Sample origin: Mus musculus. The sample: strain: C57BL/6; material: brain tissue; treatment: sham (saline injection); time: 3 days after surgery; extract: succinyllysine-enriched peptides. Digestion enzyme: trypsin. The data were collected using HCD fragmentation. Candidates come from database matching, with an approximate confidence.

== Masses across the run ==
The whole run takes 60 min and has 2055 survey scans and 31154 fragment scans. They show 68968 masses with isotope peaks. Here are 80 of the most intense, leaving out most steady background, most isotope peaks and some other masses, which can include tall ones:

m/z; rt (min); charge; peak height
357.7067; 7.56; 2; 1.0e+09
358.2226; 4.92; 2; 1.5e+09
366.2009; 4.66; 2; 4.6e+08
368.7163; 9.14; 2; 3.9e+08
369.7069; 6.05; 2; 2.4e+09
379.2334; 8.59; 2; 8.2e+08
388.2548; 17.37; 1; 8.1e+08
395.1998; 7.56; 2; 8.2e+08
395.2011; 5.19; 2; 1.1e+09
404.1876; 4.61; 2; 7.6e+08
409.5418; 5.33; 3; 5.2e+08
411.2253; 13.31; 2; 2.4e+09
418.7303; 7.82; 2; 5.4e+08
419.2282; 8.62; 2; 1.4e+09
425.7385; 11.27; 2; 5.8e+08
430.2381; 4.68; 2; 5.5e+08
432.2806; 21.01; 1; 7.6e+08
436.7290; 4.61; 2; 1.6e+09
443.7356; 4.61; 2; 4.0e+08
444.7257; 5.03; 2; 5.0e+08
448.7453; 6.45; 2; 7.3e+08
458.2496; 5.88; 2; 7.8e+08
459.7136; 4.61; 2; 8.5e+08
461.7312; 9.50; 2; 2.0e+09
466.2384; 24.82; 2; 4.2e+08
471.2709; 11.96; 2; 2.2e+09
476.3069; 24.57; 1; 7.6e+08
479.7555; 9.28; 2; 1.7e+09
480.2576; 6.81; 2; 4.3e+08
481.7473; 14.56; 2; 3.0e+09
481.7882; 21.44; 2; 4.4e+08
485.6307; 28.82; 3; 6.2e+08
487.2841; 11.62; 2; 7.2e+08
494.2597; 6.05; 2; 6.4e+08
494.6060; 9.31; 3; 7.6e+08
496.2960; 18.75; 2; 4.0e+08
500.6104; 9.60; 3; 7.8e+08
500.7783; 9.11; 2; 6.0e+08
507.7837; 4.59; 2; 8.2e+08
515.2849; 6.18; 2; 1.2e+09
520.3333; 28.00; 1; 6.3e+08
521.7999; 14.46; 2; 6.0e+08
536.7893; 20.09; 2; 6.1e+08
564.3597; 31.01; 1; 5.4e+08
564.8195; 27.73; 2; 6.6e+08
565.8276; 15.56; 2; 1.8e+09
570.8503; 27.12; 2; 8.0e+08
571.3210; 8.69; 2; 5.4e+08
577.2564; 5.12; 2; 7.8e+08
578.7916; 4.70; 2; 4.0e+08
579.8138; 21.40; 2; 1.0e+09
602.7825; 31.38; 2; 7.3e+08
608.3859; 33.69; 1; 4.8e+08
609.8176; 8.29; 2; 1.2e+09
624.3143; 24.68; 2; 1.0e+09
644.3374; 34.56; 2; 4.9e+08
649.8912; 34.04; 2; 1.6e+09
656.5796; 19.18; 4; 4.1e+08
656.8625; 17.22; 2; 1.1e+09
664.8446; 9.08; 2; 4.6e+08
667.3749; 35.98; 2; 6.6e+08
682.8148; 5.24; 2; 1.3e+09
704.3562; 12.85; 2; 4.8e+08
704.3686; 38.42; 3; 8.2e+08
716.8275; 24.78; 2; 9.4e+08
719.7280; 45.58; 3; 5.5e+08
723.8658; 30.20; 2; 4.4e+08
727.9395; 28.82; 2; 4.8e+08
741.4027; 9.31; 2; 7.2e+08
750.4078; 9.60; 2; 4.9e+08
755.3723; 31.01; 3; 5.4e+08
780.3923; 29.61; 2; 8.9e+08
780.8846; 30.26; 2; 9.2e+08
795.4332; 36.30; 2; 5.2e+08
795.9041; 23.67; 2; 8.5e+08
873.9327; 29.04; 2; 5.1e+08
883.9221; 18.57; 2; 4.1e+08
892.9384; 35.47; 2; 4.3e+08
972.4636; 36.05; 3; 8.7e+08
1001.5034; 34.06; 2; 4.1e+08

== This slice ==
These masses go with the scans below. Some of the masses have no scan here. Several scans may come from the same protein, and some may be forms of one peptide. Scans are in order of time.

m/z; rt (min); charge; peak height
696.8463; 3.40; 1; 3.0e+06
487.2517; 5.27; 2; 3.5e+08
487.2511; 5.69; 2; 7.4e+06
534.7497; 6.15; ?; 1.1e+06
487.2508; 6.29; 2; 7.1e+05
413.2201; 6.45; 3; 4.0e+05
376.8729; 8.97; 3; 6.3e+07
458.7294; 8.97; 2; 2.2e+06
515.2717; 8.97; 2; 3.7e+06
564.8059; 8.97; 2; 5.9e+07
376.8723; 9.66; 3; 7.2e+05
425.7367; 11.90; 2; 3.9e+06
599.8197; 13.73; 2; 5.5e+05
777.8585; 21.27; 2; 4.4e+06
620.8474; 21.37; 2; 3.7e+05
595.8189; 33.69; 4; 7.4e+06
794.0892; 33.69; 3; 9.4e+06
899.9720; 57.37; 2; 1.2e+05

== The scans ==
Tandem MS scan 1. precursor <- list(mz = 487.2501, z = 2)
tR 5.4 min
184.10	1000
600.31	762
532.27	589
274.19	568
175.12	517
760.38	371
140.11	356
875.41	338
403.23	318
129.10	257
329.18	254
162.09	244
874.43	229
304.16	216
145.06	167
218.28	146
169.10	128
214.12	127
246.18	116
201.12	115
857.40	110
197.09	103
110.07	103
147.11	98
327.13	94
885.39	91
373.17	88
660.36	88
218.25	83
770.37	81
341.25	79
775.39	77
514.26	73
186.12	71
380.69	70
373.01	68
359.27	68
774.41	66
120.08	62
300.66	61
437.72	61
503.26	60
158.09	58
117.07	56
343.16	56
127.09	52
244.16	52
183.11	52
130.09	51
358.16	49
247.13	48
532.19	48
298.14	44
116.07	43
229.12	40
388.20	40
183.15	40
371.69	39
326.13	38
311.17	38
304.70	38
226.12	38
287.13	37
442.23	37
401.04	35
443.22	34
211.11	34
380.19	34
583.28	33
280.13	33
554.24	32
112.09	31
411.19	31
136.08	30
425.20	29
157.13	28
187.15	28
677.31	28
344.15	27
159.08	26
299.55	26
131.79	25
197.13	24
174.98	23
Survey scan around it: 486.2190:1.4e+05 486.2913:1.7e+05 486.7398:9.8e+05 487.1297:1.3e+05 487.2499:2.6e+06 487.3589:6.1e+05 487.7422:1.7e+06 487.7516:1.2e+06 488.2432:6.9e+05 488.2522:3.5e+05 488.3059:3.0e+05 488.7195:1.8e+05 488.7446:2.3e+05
Matched peaks: [(175.12, "y1 +R"), (304.16, "y2 +E"), (403.23, "y3 +V"), (532.27, "y4 +E"), (760.38, "y5 +K[Succinyl]"), (380.69, "y5²⁺"), (874.43, "y6 +N"), (437.72, "y6²⁺"), (214.12, "b2 +VN"), (442.23, "b3 +K[Succinyl]"), (158.09, "y1-NH3"), (287.13, "y2-NH3"), (514.26, "y4-H2O"), (371.69, "y5-H2O²⁺"), (857.40, "y6-NH3"), (197.09, "b2-NH3"), (425.20, "b3-NH3"), (554.24, "b4-NH3"), (186.12, "a2"), (358.16, "int(EVE)"), (112.09, "Imm-R-NH3")]
Candidates, best first:
* VNK[Succinyl]EVER	high, 98%

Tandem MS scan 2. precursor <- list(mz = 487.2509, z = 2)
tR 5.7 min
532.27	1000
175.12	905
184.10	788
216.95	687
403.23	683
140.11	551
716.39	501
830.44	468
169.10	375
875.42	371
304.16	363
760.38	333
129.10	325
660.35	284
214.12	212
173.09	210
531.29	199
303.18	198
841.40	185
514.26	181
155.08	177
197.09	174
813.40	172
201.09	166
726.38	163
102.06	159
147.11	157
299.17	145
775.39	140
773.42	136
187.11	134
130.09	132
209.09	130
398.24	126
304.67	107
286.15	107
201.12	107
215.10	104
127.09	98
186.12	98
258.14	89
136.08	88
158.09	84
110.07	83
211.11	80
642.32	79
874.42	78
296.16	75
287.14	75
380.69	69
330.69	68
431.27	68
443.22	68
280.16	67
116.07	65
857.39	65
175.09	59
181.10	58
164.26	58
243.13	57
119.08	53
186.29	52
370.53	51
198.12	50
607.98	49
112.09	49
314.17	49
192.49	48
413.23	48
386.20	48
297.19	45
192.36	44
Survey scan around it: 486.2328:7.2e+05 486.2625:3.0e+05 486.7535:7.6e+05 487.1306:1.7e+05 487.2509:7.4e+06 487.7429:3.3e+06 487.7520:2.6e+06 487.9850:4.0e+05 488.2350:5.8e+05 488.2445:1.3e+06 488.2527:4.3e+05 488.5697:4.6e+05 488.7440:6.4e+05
Same precursor as scan 1 and at about the same time. Shared peaks include scan 1's b2, y1, y2, y3, y4, y5, y5²⁺ and y6.
Matched peaks: [(175.12, "y1 +R"), (304.16, "y2 +E"), (403.23, "y3 +V"), (532.27, "y4 +E"), (760.38, "y5 +K[Succinyl]"), (380.69, "y5²⁺"), (874.42, "y6 +N"), (214.12, "b2 +VN"), (158.09, "y1-NH3"), (286.15, "y2-H2O"), (287.14, "y2-NH3"), (386.20, "y3-NH3"), (514.26, "y4-H2O"), (857.39, "y6-NH3"), (197.09, "b2-NH3"), (186.12, "a2"), (102.06, "Imm-E"), (112.09, "Imm-R-NH3")]
Candidates, best first:
* VNK[Succinyl]EVER	high, 98%

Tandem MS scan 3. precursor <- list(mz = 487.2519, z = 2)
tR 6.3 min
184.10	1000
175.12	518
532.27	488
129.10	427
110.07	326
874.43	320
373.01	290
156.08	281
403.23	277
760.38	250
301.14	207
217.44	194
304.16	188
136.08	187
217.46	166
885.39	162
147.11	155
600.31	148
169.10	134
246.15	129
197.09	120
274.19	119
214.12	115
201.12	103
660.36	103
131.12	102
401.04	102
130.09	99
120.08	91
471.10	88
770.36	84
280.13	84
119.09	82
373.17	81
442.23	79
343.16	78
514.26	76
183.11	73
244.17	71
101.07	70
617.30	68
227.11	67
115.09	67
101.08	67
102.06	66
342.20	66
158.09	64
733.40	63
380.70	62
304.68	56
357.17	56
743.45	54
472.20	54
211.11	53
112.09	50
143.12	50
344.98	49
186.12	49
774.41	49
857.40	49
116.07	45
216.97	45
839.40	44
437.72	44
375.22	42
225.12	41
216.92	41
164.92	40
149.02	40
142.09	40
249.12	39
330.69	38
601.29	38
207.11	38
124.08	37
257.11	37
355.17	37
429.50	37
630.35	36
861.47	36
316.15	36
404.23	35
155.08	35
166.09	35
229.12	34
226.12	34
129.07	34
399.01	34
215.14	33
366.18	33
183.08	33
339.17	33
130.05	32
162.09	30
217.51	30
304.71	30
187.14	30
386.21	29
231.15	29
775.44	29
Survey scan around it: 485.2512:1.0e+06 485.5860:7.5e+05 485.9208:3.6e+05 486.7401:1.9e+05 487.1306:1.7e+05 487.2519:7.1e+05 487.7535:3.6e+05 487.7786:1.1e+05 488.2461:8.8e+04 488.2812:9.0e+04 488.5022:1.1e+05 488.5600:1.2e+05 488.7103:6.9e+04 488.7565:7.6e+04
The same precursor as scan 2. Recurring here: that scan's b2, y1, y2, y3, y4, y5, y5²⁺ and y6.
Matched peaks: [(175.12, "y1 +R"), (304.16, "y2 +E"), (403.23, "y3 +V"), (532.27, "y4 +E"), (760.38, "y5 +K[Succinyl]"), (380.70, "y5²⁺"), (874.43, "y6 +N"), (437.72, "y6²⁺"), (214.12, "b2 +VN"), (442.23, "b3 +K[Succinyl]"), (158.09, "y1-NH3"), (514.26, "y4-H2O"), (857.40, "y6-NH3"), (197.09, "b2-NH3"), (186.12, "a2"), (472.20, "int(NK[Succinyl]E)"), (102.06, "Imm-E"), (112.09, "Imm-R-NH3")]
Candidates, best first:
* VNK[Succinyl]EVER	fairly high, 95%

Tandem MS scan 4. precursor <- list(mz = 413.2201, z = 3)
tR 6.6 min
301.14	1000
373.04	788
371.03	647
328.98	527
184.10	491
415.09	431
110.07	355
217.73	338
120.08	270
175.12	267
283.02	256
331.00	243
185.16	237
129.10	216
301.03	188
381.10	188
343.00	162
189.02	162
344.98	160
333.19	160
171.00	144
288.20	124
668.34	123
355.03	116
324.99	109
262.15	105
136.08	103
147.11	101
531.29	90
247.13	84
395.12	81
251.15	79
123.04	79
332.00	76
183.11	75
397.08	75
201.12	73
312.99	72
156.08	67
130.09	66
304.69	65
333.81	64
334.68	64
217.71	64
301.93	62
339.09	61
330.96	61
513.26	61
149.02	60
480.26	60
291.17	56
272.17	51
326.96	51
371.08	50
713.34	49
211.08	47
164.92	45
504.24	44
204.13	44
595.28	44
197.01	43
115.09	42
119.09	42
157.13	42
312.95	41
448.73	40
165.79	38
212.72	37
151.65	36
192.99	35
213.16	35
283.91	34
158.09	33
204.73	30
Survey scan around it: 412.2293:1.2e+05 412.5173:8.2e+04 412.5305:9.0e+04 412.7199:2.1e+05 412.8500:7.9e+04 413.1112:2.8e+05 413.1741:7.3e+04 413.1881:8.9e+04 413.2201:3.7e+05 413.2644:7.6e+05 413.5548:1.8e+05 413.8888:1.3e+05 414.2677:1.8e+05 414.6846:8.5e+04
Matched peaks: [(175.12, "y1 +R"), (288.20, "y2 +I"), (531.29, "y4 +NE"), (668.34, "y5 +H"), (334.68, "y5²⁺"), (448.73, "y6²⁺ +K[Succinyl]"), (513.26, "y7²⁺ +E"), (213.16, "b2 +LV"), (158.09, "y1-NH3"), (504.24, "y7-H2O²⁺"), (185.16, "a2"), (110.07, "Imm-H")]
Candidates, best first:
* LVEK[Succinyl]HNEIR	low, 55%
* another sequence or form	low, 45%

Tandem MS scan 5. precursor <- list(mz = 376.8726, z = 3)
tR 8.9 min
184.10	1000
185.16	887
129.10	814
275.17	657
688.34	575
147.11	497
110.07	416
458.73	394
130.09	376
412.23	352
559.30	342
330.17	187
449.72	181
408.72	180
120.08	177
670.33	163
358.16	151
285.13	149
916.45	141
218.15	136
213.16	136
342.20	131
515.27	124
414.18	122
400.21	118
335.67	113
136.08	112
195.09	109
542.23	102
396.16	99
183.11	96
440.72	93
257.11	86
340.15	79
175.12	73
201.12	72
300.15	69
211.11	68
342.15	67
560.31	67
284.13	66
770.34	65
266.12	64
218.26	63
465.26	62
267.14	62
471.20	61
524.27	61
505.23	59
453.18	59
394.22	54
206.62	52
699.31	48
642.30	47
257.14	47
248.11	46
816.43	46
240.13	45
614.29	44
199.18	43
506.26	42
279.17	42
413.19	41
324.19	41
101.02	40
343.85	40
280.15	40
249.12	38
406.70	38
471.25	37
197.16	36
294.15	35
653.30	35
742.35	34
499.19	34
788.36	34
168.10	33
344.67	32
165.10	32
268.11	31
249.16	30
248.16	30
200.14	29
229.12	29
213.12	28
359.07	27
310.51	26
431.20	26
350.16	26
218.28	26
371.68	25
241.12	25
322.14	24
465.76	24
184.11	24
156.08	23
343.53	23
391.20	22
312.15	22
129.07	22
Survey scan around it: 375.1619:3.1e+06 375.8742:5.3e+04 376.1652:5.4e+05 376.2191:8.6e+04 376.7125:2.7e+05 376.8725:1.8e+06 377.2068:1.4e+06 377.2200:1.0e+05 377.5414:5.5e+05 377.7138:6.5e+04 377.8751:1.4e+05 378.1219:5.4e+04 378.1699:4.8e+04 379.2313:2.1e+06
Matched peaks: [(147.11, "y1 +K"), (218.15, "y2 +A"), (275.17, "y3 +G"), (412.23, "y4 +H"), (206.62, "y4²⁺"), (559.30, "y5 +F"), (280.15, "y5²⁺"), (688.34, "y6 +E"), (344.67, "y6²⁺"), (916.45, "y7 +K[Succinyl]"), (458.73, "y7²⁺"), (515.27, "y8²⁺ +L"), (343.85, "y8³⁺"), (213.16, "b2 +VL"), (129.10, "y1-H2O"), (130.09, "y1-NH3"), (200.14, "y2-H2O"), (201.12, "y2-NH3"), (394.22, "y4-H2O"), (670.33, "y6-H2O"), (335.67, "y6-H2O²⁺"), (449.72, "y7-H2O²⁺"), (506.26, "y8-H2O²⁺"), (185.16, "a2"), (129.07, "int(GA)"), (195.09, "int(HG)"), (257.14, "int(FH-CO)"), (266.12, "int(HGA)"), (285.13, "int(FH)"), (330.17, "int(K[Succinyl]E-CO)"), (340.15, "int(K[Succinyl]E-H2O)"), (342.15, "int(FHG)"), (342.20, "int(LK[Succinyl])"), (358.16, "int(K[Succinyl]E)"), (396.16, "int(EFH-H2O)"), (414.18, "int(EFH)"), (471.20, "int(EFHG)"), (505.23, "int(K[Succinyl]EF)"), (110.07, "Imm-H"), (120.08, "Imm-F")]
Candidates, best first:
* VLK[Succinyl]EFHGAK	high, 99%

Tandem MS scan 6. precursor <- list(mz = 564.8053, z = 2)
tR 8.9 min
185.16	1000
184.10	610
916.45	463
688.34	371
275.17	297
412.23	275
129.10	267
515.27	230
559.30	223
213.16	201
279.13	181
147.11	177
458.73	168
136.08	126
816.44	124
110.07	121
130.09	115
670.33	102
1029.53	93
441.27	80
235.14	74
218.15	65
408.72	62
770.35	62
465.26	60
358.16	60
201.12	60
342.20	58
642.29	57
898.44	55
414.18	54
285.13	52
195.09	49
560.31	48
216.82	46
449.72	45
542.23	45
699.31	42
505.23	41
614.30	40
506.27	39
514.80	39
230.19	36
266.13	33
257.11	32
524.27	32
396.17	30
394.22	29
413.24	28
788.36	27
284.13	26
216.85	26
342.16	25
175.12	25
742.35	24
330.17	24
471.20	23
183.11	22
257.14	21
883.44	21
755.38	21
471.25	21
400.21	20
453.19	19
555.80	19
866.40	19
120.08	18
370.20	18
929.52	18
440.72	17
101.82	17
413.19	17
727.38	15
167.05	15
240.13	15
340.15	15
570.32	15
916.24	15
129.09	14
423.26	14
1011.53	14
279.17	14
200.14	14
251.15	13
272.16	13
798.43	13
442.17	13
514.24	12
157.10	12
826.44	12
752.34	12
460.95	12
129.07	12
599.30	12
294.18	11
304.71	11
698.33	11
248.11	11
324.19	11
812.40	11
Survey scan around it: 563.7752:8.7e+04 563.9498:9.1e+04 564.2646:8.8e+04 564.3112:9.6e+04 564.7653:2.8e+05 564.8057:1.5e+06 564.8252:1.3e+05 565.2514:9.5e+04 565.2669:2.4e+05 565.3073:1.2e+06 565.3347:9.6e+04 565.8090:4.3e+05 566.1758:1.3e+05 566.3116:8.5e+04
The same neutral mass as scan 5, at another charge and at about the same time. Shared peaks include that scan's y2, y3, y4, y5, y6, y7, y7²⁺ and y8²⁺.
Matched peaks: [(147.11, "y1 +K"), (218.15, "y2 +A"), (275.17, "y3 +G"), (412.23, "y4 +H"), (559.30, "y5 +F"), (688.34, "y6 +E"), (916.45, "y7 +K[Succinyl]"), (458.73, "y7²⁺"), (1029.53, "y8 +L"), (515.27, "y8²⁺"), (213.16, "b2 +VL"), (441.27, "b3 +K[Succinyl]"), (570.32, "b4 +E"), (129.10, "y1-H2O"), (130.09, "y1-NH3"), (200.14, "y2-H2O"), (201.12, "y2-NH3"), (394.22, "y4-H2O"), (670.33, "y6-H2O"), (898.44, "y7-H2O"), (449.72, "y7-H2O²⁺"), (1011.53, "y8-H2O"), (506.27, "y8-H2O²⁺"), (423.26, "b3-H2O"), (185.16, "a2"), (555.80, "precursor-H2O²⁺"), (129.07, "int(GA)"), (195.09, "int(HG)"), (257.14, "int(FH-CO)"), (266.13, "int(HGA)"), (285.13, "int(FH)"), (330.17, "int(K[Succinyl]E-CO)"), (340.15, "int(K[Succinyl]E-H2O)"), (342.16, "int(FHG)"), (342.20, "int(LK[Succinyl])"), (358.16, "int(K[Succinyl]E)"), (396.17, "int(EFH-H2O)"), (414.18, "int(EFH)"), (471.20, "int(EFHG)"), (505.23, "int(K[Succinyl]EF)"), (642.29, "int(K[Succinyl]EFH)"), (110.07, "Imm-H"), (120.08, "Imm-F")]
Candidates, best first:
* VLK[Succinyl]EFHGAK	high, 99%

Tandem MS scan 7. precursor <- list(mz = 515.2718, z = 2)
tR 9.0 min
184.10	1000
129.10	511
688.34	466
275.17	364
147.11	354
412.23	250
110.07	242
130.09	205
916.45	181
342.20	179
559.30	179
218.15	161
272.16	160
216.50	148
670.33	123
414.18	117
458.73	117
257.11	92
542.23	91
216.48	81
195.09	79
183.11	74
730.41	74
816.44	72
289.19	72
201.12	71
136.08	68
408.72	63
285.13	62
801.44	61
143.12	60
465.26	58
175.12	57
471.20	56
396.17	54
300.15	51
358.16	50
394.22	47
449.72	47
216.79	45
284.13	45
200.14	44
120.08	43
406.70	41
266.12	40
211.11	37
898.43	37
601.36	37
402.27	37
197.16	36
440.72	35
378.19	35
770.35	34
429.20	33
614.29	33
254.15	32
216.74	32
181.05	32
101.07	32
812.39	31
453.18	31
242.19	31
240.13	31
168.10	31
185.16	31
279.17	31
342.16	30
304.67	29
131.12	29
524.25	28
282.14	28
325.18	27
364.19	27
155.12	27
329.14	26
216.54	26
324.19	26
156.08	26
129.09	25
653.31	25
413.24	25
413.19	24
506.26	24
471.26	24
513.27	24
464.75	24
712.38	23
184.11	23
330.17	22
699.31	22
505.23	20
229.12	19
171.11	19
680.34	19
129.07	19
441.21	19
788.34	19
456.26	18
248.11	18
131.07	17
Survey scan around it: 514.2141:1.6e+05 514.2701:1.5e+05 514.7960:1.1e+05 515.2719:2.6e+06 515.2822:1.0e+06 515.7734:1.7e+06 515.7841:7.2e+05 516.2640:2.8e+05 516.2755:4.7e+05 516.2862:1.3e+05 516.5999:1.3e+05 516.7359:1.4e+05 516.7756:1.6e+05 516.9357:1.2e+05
Compared with scan 5, this peptide measures about 99.07 Da lighter. The two peak together, so the shorter may have broken off the longer in the ion source. Recurring here: that scan's y1, y2, y3, y4, y5, y6, y7 and y7²⁺.
Matched peaks: [(147.11, "y1 +K"), (218.15, "y2 +A"), (275.17, "y3 +G"), (412.23, "y4 +H"), (559.30, "y5 +F"), (688.34, "y6 +E"), (916.45, "y7 +K[Succinyl]"), (458.73, "y7²⁺"), (342.20, "b2 +LK[Succinyl]"), (378.19, "b5²⁺ +EFH"), (812.39, "b6 +G"), (406.70, "b6²⁺"), (129.10, "y1-H2O"), (130.09, "y1-NH3"), (200.14, "y2-H2O"), (201.12, "y2-NH3"), (394.22, "y4-H2O"), (670.33, "y6-H2O"), (898.43, "y7-H2O"), (449.72, "y7-H2O²⁺"), (324.19, "b2-H2O"), (325.18, "b2-NH3"), (506.26, "precursor-H2O²⁺"), (101.07, "int(GA-CO)"), (129.07, "int(GA)"), (195.09, "int(HG)"), (266.12, "int(HGA)"), (285.13, "int(FH)"), (330.17, "int(K[Succinyl]E-CO)"), (342.16, "int(FHG)"), (358.16, "int(K[Succinyl]E)"), (396.17, "int(EFH-H2O)"), (414.18, "int(EFH)"), (471.20, "int(EFHG)"), (505.23, "int(K[Succinyl]EF)"), (110.07, "Imm-H"), (120.08, "Imm-F")]
Candidates, best first:
* LK[Succinyl]EFHGAK	fairly high, 90%

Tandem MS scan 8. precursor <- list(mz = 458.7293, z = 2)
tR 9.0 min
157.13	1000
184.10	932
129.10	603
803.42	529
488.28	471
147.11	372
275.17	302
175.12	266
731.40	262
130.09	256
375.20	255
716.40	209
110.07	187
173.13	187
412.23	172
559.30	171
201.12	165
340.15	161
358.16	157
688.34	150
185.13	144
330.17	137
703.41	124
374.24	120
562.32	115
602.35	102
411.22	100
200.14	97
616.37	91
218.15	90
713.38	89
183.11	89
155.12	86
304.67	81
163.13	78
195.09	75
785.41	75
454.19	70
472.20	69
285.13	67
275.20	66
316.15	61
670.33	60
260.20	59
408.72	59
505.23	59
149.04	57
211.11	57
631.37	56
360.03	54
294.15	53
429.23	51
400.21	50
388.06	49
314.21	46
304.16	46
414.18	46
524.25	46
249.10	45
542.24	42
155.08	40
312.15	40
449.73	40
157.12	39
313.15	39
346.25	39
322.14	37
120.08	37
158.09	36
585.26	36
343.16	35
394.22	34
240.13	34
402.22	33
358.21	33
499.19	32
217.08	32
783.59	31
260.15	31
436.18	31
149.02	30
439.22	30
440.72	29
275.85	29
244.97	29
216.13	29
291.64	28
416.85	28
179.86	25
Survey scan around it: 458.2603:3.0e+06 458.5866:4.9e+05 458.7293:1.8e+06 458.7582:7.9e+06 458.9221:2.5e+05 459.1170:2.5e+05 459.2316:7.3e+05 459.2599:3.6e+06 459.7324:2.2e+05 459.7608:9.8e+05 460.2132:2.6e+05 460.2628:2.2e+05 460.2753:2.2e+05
Against scan 7, the neutral mass is about 113.08 Da lighter. The two peak together, so the shorter may have broken off the longer in the ion source. Shared peaks include that scan's y1, y2, y3, y4, y5 and y6.
Matched peaks: [(147.11, "y1 +K"), (218.15, "y2 +A"), (275.17, "y3 +G"), (412.23, "y4 +H"), (559.30, "y5 +F"), (688.34, "y6 +E"), (358.16, "b2 +K[Succinyl]E"), (505.23, "b3 +F"), (129.10, "y1-H2O"), (130.09, "y1-NH3"), (200.14, "y2-H2O"), (394.22, "y4-H2O"), (670.33, "y6-H2O"), (340.15, "b2-H2O"), (201.12, "a1"), (330.17, "a2"), (449.73, "precursor-H2O²⁺"), (414.18, "int(EFH)"), (110.07, "Imm-H"), (120.08, "Imm-F")]
Candidates, best first:
* K[Succinyl]EFHGAK	fairly high, 90%

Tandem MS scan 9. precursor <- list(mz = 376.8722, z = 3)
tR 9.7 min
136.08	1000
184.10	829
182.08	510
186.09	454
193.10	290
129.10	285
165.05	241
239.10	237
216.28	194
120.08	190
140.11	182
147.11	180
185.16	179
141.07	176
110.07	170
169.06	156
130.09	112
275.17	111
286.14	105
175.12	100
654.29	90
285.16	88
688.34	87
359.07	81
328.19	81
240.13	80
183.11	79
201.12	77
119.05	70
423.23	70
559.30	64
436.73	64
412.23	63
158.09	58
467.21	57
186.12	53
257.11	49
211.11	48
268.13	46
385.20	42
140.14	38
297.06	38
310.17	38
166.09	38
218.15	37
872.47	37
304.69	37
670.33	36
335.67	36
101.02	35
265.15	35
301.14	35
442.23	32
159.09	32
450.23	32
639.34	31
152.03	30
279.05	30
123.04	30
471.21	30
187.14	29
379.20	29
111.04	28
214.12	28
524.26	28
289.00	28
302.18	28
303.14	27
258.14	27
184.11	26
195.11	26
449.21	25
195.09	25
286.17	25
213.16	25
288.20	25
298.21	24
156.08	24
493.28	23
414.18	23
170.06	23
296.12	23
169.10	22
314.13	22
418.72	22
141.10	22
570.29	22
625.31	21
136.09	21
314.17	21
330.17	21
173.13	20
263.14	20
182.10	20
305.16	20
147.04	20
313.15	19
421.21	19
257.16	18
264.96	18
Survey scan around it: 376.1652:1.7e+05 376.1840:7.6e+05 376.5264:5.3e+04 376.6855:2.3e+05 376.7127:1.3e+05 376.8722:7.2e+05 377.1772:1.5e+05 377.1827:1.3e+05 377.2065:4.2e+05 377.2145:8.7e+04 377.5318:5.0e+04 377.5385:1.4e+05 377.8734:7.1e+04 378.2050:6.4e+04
Same precursor as scan 5. Shared peaks include scan 5's b2, y1, y2, y3, y4, y5 and y6.
Matched peaks: [(147.11, "y1 +K"), (218.15, "y2 +A"), (275.17, "y3 +G"), (412.23, "y4 +H"), (559.30, "y5 +F"), (688.34, "y6 +E"), (213.16, "b2 +VL"), (129.10, "y1-H2O"), (130.09, "y1-NH3"), (201.12, "y2-NH3"), (257.16, "y3-H2O"), (258.14, "y3-NH3"), (670.33, "y6-H2O"), (335.67, "y6-H2O²⁺"), (418.72, "b6-H2O²⁺"), (185.16, "a2"), (110.07, "Imm-H"), (120.08, "Imm-F")]
Candidates, best first:
* VLK[Succinyl]EFHGAK	high, 99%

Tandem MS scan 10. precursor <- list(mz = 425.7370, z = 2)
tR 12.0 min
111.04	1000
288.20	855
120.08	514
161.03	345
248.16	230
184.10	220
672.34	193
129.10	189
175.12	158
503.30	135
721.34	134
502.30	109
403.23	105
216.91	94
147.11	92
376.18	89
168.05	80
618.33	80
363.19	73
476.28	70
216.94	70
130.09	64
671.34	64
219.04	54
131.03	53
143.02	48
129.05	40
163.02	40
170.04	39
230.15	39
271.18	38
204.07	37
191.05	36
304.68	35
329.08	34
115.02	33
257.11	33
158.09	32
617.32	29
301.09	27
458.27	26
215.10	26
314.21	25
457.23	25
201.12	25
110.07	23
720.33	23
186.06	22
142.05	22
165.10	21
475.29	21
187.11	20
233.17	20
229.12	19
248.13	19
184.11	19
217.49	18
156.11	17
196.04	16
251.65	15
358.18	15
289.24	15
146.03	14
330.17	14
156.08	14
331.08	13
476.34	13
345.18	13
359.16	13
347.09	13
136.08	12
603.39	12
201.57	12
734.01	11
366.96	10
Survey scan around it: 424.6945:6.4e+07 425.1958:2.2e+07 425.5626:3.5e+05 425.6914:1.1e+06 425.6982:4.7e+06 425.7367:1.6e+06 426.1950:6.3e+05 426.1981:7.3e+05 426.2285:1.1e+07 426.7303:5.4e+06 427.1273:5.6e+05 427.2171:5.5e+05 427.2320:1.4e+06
Matched peaks: no ion series assigned
Candidates, best first: no peptide assigned

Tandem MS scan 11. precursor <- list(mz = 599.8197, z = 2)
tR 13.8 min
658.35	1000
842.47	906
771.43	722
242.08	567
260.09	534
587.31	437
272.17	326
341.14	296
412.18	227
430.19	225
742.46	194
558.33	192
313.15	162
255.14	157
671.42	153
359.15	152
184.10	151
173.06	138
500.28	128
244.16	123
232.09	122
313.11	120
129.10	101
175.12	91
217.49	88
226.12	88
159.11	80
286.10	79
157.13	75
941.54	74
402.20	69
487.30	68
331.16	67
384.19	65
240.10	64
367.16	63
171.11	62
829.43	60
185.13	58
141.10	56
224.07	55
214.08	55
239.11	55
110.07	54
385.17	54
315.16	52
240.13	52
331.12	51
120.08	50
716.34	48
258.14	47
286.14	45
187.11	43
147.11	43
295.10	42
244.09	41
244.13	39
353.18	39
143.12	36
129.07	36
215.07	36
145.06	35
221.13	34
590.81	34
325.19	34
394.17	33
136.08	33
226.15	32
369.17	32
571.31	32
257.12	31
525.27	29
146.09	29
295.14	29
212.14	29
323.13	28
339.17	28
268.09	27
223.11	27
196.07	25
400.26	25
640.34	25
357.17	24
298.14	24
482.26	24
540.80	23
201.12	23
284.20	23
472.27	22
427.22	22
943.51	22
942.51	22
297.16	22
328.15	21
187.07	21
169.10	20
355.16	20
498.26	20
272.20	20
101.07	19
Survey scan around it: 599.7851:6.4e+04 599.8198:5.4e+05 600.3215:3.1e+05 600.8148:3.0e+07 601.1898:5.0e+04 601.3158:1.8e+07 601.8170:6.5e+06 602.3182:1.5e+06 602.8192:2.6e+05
Matched peaks: [(147.11, "y1 +K"), (244.16, "y2 +P"), (472.27, "y3 +K[Succinyl]"), (716.34, "y5 +DE"), (829.43, "y6 +L"), (942.51, "y7 +I"), (257.12, "b2 +QQ"), (129.10, "y1-H2O"), (226.15, "y2-H2O"), (239.11, "b2-H2O"), (240.10, "b2-NH3"), (353.18, "b3-NH3"), (101.07, "a1"), (590.81, "precursor-H2O²⁺"), (943.51, "y7 iso1")]
Candidates, best first:
* QQILDEK[Succinyl]PK	fairly high, 85%
* another sequence or form	very low, 15%

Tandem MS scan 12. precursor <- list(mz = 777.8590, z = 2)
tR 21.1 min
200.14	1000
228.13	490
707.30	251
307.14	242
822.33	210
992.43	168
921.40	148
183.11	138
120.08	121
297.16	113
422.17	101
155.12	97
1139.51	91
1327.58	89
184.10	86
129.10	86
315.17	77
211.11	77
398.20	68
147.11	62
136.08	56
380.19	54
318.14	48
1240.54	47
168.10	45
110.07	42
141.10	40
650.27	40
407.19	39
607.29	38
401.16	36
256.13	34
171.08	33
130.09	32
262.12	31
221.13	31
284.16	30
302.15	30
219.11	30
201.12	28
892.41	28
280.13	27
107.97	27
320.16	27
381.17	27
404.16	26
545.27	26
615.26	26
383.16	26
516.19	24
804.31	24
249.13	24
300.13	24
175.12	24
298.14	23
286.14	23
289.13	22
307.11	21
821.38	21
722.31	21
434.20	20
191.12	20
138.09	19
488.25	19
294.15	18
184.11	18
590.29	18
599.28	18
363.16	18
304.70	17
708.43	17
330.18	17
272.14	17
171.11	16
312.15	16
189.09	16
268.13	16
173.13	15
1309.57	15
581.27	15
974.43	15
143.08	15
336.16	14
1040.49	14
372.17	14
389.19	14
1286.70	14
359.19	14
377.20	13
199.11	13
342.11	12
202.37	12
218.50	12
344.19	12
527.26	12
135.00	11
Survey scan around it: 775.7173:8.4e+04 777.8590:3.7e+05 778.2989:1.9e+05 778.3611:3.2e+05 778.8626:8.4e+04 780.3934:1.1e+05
Matched peaks: [(147.11, "y1 +K"), (307.14, "y2 +C[Carbamidomethyl]"), (422.17, "y3 +D"), (650.27, "y4 +K[Succinyl]"), (707.30, "y5 +G"), (822.33, "y6 +D"), (921.40, "y7 +V"), (992.43, "y8 +A"), (1139.51, "y9 +F"), (1327.58, "y11 +ST"), (228.13, "b2 +NL"), (315.17, "b3 +S"), (129.10, "y1-H2O"), (130.09, "y1-NH3"), (289.13, "y2-H2O"), (404.16, "y3-H2O"), (804.31, "y6-H2O"), (974.43, "y8-H2O"), (1309.57, "y11-H2O"), (211.11, "b2-NH3"), (297.16, "b3-H2O"), (298.14, "b3-NH3"), (398.20, "b4-H2O"), (545.27, "b5-H2O"), (200.14, "a2"), (171.08, "int(ST-H2O)"), (171.11, "int(AV)"), (173.13, "int(LS-CO)"), (183.11, "int(LS-H2O)"), (189.09, "int(ST)"), (191.12, "int(FA-CO)"), (201.12, "int(LS)"), (219.11, "int(FA)"), (286.14, "int(GK[Succinyl])"), (302.15, "int(TFA-H2O)"), (318.14, "int(STF-H2O)"), (320.16, "int(TFA)"), (336.16, "int(STF)"), (401.16, "int(DGK[Succinyl])"), (407.19, "int(STFA)"), (516.19, "int(DGK[Succinyl]D)"), (120.08, "Imm-F")]
Candidates, best first:
* NLSTFAVDGK[Succinyl]DC[Carbamidomethyl]K	high, 99%

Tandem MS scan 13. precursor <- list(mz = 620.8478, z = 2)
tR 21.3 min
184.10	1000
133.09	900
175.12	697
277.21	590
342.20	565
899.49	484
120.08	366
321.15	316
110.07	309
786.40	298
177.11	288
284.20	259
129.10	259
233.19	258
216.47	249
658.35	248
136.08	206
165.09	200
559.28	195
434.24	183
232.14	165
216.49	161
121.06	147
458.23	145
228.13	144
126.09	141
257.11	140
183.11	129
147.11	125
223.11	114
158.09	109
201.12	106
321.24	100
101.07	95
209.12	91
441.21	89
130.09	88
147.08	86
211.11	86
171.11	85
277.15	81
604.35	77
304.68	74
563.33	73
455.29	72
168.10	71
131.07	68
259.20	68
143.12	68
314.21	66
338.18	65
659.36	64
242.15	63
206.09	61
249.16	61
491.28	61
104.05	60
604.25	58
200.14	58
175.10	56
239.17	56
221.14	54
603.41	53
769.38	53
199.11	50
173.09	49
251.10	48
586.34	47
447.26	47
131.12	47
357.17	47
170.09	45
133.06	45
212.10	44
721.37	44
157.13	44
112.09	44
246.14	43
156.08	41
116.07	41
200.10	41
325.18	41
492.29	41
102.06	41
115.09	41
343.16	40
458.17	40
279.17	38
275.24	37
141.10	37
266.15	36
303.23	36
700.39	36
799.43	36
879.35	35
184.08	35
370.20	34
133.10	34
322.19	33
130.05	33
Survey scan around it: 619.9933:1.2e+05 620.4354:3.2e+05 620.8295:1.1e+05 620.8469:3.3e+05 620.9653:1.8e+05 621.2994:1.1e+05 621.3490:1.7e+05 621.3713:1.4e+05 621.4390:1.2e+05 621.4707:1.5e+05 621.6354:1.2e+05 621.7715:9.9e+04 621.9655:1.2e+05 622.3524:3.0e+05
Matched peaks: [(175.12, "y1 +R"), (232.14, "y2 +G"), (458.23, "y4 +PE"), (559.28, "y5 +T"), (658.35, "y6 +V"), (786.40, "y7 +Q"), (899.49, "y8 +L"), (342.20, "b2 +LK[Succinyl]"), (455.29, "b3 +L"), (158.09, "y1-NH3"), (441.21, "y4-NH3"), (769.38, "y7-NH3"), (314.21, "a2"), (101.07, "Imm-Q"), (102.06, "Imm-E"), (112.09, "Imm-R-NH3")]
Candidates, best first:
* LK[Succinyl]LQVTPEGR	high, 99%

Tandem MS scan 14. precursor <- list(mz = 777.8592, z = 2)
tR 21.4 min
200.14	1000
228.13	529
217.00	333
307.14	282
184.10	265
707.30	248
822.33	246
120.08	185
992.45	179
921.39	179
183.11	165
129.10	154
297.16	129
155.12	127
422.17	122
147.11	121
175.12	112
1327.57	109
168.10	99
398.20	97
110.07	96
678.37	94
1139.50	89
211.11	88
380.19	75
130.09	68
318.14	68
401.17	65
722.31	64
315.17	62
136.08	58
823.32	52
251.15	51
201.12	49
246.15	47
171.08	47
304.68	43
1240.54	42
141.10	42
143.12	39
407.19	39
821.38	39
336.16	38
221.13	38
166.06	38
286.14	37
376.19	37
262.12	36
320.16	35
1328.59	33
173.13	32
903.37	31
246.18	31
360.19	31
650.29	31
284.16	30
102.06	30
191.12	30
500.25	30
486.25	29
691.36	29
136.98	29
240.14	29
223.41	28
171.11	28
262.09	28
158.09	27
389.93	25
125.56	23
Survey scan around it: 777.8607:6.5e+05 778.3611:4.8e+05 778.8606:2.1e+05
Same precursor as scan 12 and at about the same time. Shared peaks include that scan's y3, y4, y5, y6, y7, y8, y9 and y11.
Matched peaks: [(147.11, "y1 +K"), (307.14, "y2 +C[Carbamidomethyl]"), (422.17, "y3 +D"), (650.29, "y4 +K[Succinyl]"), (707.30, "y5 +G"), (822.33, "y6 +D"), (921.39, "y7 +V"), (992.45, "y8 +A"), (1139.50, "y9 +F"), (1240.54, "y10 +T"), (1327.57, "y11 +S"), (228.13, "b2 +NL"), (315.17, "b3 +S"), (129.10, "y1-H2O"), (130.09, "y1-NH3"), (903.37, "y7-H2O"), (211.11, "b2-NH3"), (297.16, "b3-H2O"), (398.20, "b4-H2O"), (200.14, "a2"), (143.12, "int(AV-CO)"), (171.11, "int(AV)"), (173.13, "int(LS-CO)"), (183.11, "int(LS-H2O)"), (201.12, "int(LS)"), (286.14, "int(GK[Succinyl])"), (318.14, "int(STF-H2O)"), (320.16, "int(TFA)"), (336.16, "int(STF)"), (401.17, "int(DGK[Succinyl])"), (407.19, "int(STFA)"), (120.08, "Imm-F")]
Candidates, best first:
* NLSTFAVDGK[Succinyl]DC[Carbamidomethyl]K	high, 99%

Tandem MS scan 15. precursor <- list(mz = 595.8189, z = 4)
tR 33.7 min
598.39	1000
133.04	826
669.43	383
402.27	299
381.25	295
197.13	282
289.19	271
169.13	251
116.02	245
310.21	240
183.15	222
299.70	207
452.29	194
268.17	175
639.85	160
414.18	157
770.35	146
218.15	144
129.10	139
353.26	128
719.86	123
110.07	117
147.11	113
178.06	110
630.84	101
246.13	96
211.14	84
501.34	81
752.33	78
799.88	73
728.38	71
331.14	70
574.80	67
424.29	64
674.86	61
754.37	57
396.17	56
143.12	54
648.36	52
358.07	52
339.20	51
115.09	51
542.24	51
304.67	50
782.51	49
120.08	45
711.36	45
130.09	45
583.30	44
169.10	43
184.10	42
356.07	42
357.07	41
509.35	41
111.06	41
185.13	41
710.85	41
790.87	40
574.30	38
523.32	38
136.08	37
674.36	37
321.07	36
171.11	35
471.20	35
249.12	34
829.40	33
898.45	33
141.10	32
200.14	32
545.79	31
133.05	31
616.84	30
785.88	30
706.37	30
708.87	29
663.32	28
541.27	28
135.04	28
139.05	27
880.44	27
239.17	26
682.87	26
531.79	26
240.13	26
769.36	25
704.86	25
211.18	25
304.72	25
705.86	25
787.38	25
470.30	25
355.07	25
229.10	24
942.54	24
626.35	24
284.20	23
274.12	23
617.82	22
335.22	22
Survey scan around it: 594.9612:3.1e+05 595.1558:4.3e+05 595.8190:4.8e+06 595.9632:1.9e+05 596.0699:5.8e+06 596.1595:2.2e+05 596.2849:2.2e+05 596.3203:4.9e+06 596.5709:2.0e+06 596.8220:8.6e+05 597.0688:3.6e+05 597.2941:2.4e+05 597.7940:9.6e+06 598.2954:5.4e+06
Matched peaks: [(147.11, "y1 +K"), (218.15, "y2 +A"), (289.19, "y3 +A"), (402.27, "y4 +L"), (501.34, "y5 +V"), (598.39, "y6 +P"), (299.70, "y6²⁺"), (669.43, "y7 +A"), (335.22, "y7²⁺"), (782.51, "y8 +I"), (942.54, "y9 +C[Carbamidomethyl]"), (414.18, "b3 +EFH"), (471.20, "b4 +G"), (542.24, "b5 +A"), (770.35, "b6 +K[Succinyl]"), (898.45, "b7 +K"), (583.30, "b10²⁺ +PIG"), (639.85, "b11²⁺ +L"), (719.86, "b12²⁺ +C[Carbamidomethyl]"), (799.88, "b13²⁺ +C[Carbamidomethyl]"), (129.10, "y1-H2O"), (130.09, "y1-NH3"), (200.14, "y2-H2O"), (396.17, "b3-H2O"), (752.33, "b6-H2O"), (880.44, "b7-H2O"), (545.79, "b9-H2O²⁺"), (574.30, "b10-H2O²⁺"), (630.84, "b11-H2O²⁺"), (710.85, "b12-H2O²⁺"), (790.87, "b13-H2O²⁺"), (249.12, "a2"), (141.10, "int(AP-CO)"), (143.12, "int(IG-CO)"), (169.10, "int(AP)"), (169.13, "int(PV-CO)"), (171.11, "int(IG)"), (183.15, "int(PI-CO)"), (185.13, "int(IA)"), (197.13, "int(PV)"), (211.14, "int(PI)"), (246.13, "int(LC[Carbamidomethyl]-CO)"), (268.17, "int(PIG)"), (274.12, "int(LC[Carbamidomethyl])"), (284.20, "int(IGL)"), (310.21, "int(PVL)"), (321.07, "int(C[Carbamidomethyl]C[Carbamidomethyl])"), (331.14, "int(GLC[Carbamidomethyl])"), (381.25, "int(PIGL)"), (452.29, "int(PVLAA)"), (110.07, "Imm-H"), (120.08, "Imm-F"), (133.04, "Imm-C(cam)"), (711.36, "b12-H2O²⁺ iso1")]
Candidates, best first:
* EFHGAK[Succinyl]KPIGLC[Carbamidomethyl]C[Carbamidomethyl]IAPVLAAK	fairly high, 95%

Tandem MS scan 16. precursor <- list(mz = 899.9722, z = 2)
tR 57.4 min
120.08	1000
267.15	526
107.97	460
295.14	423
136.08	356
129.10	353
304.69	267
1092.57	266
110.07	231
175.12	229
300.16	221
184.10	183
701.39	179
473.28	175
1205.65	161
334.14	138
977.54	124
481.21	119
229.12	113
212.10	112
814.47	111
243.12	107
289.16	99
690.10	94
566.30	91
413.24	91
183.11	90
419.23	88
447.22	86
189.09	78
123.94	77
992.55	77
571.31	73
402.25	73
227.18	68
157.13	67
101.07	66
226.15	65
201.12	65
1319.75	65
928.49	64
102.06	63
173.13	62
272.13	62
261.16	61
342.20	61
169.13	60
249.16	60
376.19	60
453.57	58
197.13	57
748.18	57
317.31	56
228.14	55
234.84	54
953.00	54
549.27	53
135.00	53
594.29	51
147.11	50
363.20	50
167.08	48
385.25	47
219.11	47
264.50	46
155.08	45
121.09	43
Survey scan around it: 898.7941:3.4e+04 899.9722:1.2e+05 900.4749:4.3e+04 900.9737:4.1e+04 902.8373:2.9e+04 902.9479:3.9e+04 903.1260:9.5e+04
Matched peaks: [(175.12, "y1 +R"), (289.16, "y2 +N"), (402.25, "y3 +L"), (473.28, "y4 +A"), (701.39, "y5 +K[Succinyl]"), (814.47, "y6 +I"), (977.54, "y7 +Y"), (1092.57, "y8 +D"), (1205.65, "y9 +L"), (295.14, "b2 +FF"), (481.21, "b4 +AD"), (594.29, "b5 +L"), (272.13, "y2-NH3"), (267.15, "a2"), (566.30, "a5"), (201.12, "int(DL-CO)"), (219.11, "int(FA)"), (227.18, "int(LL)"), (228.14, "int(LN)"), (229.12, "int(DL)"), (300.16, "int(K[Succinyl]A)"), (334.14, "int(FAD)"), (413.24, "int(IK[Succinyl]A)"), (120.08, "Imm-F"), (136.08, "Imm-Y")]
Candidates, best first:
* FFADLLDYIK[Succinyl]ALNR	high, 99%

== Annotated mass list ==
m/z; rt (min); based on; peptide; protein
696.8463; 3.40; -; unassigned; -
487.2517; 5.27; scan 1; VNK[Succinyl]EVER; Gatd3
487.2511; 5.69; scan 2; VNK[Succinyl]EVER; Gatd3
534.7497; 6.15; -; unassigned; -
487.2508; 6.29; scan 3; VNK[Succinyl]EVER; Gatd3
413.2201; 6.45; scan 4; LVEK[Succinyl]HNEIR (uncertain); Plcb1, if the peptide is right
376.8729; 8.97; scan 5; VLK[Succinyl]EFHGAK; Gatd3
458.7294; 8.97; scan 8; K[Succinyl]EFHGAK; Gatd3
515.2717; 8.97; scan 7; LK[Succinyl]EFHGAK; Gatd3
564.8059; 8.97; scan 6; VLK[Succinyl]EFHGAK; Gatd3
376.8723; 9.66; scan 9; VLK[Succinyl]EFHGAK; Gatd3
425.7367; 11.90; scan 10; unassigned; -
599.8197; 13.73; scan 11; QQILDEK[Succinyl]PK; Plcb1
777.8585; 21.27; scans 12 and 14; NLSTFAVDGK[Succinyl]DC[Carbamidomethyl]K; Gatd3
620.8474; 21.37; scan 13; LK[Succinyl]LQVTPEGR; Plcb1
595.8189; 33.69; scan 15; EFHGAK[Succinyl]KPIGLC[Carbamidomethyl]C[Carbamidomethyl]IAPVLAAK; Gatd3
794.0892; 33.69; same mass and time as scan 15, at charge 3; EFHGAK[Succinyl]KPIGLC[Carbamidomethyl]C[Carbamidomethyl]IAPVLAAK; Gatd3
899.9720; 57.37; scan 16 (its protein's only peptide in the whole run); FFADLLDYIK[Succinyl]ALNR; Hprt1 (rests on one peptide)

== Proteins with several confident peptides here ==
- Scans 1, 2, 3, 5, 6, 7, 8, 9, 12, 14 and 15: 6 peptides of Glutamine amidotransferase-like class 1 domain-containing protein 3, mitochondrial (Gatd3, Q9D172). These scans cover residues 140-183 of its 266 residues.
- Scans 11 and 13: 2 peptides of 1-phosphatidylinositol 4,5-bisphosphate phosphodiesterase beta-1 (Plcb1, Q9Z1B3). These scans cover residues 159-168 and 1133-1141 of its 1216 residues. Scan 4 may belong here too.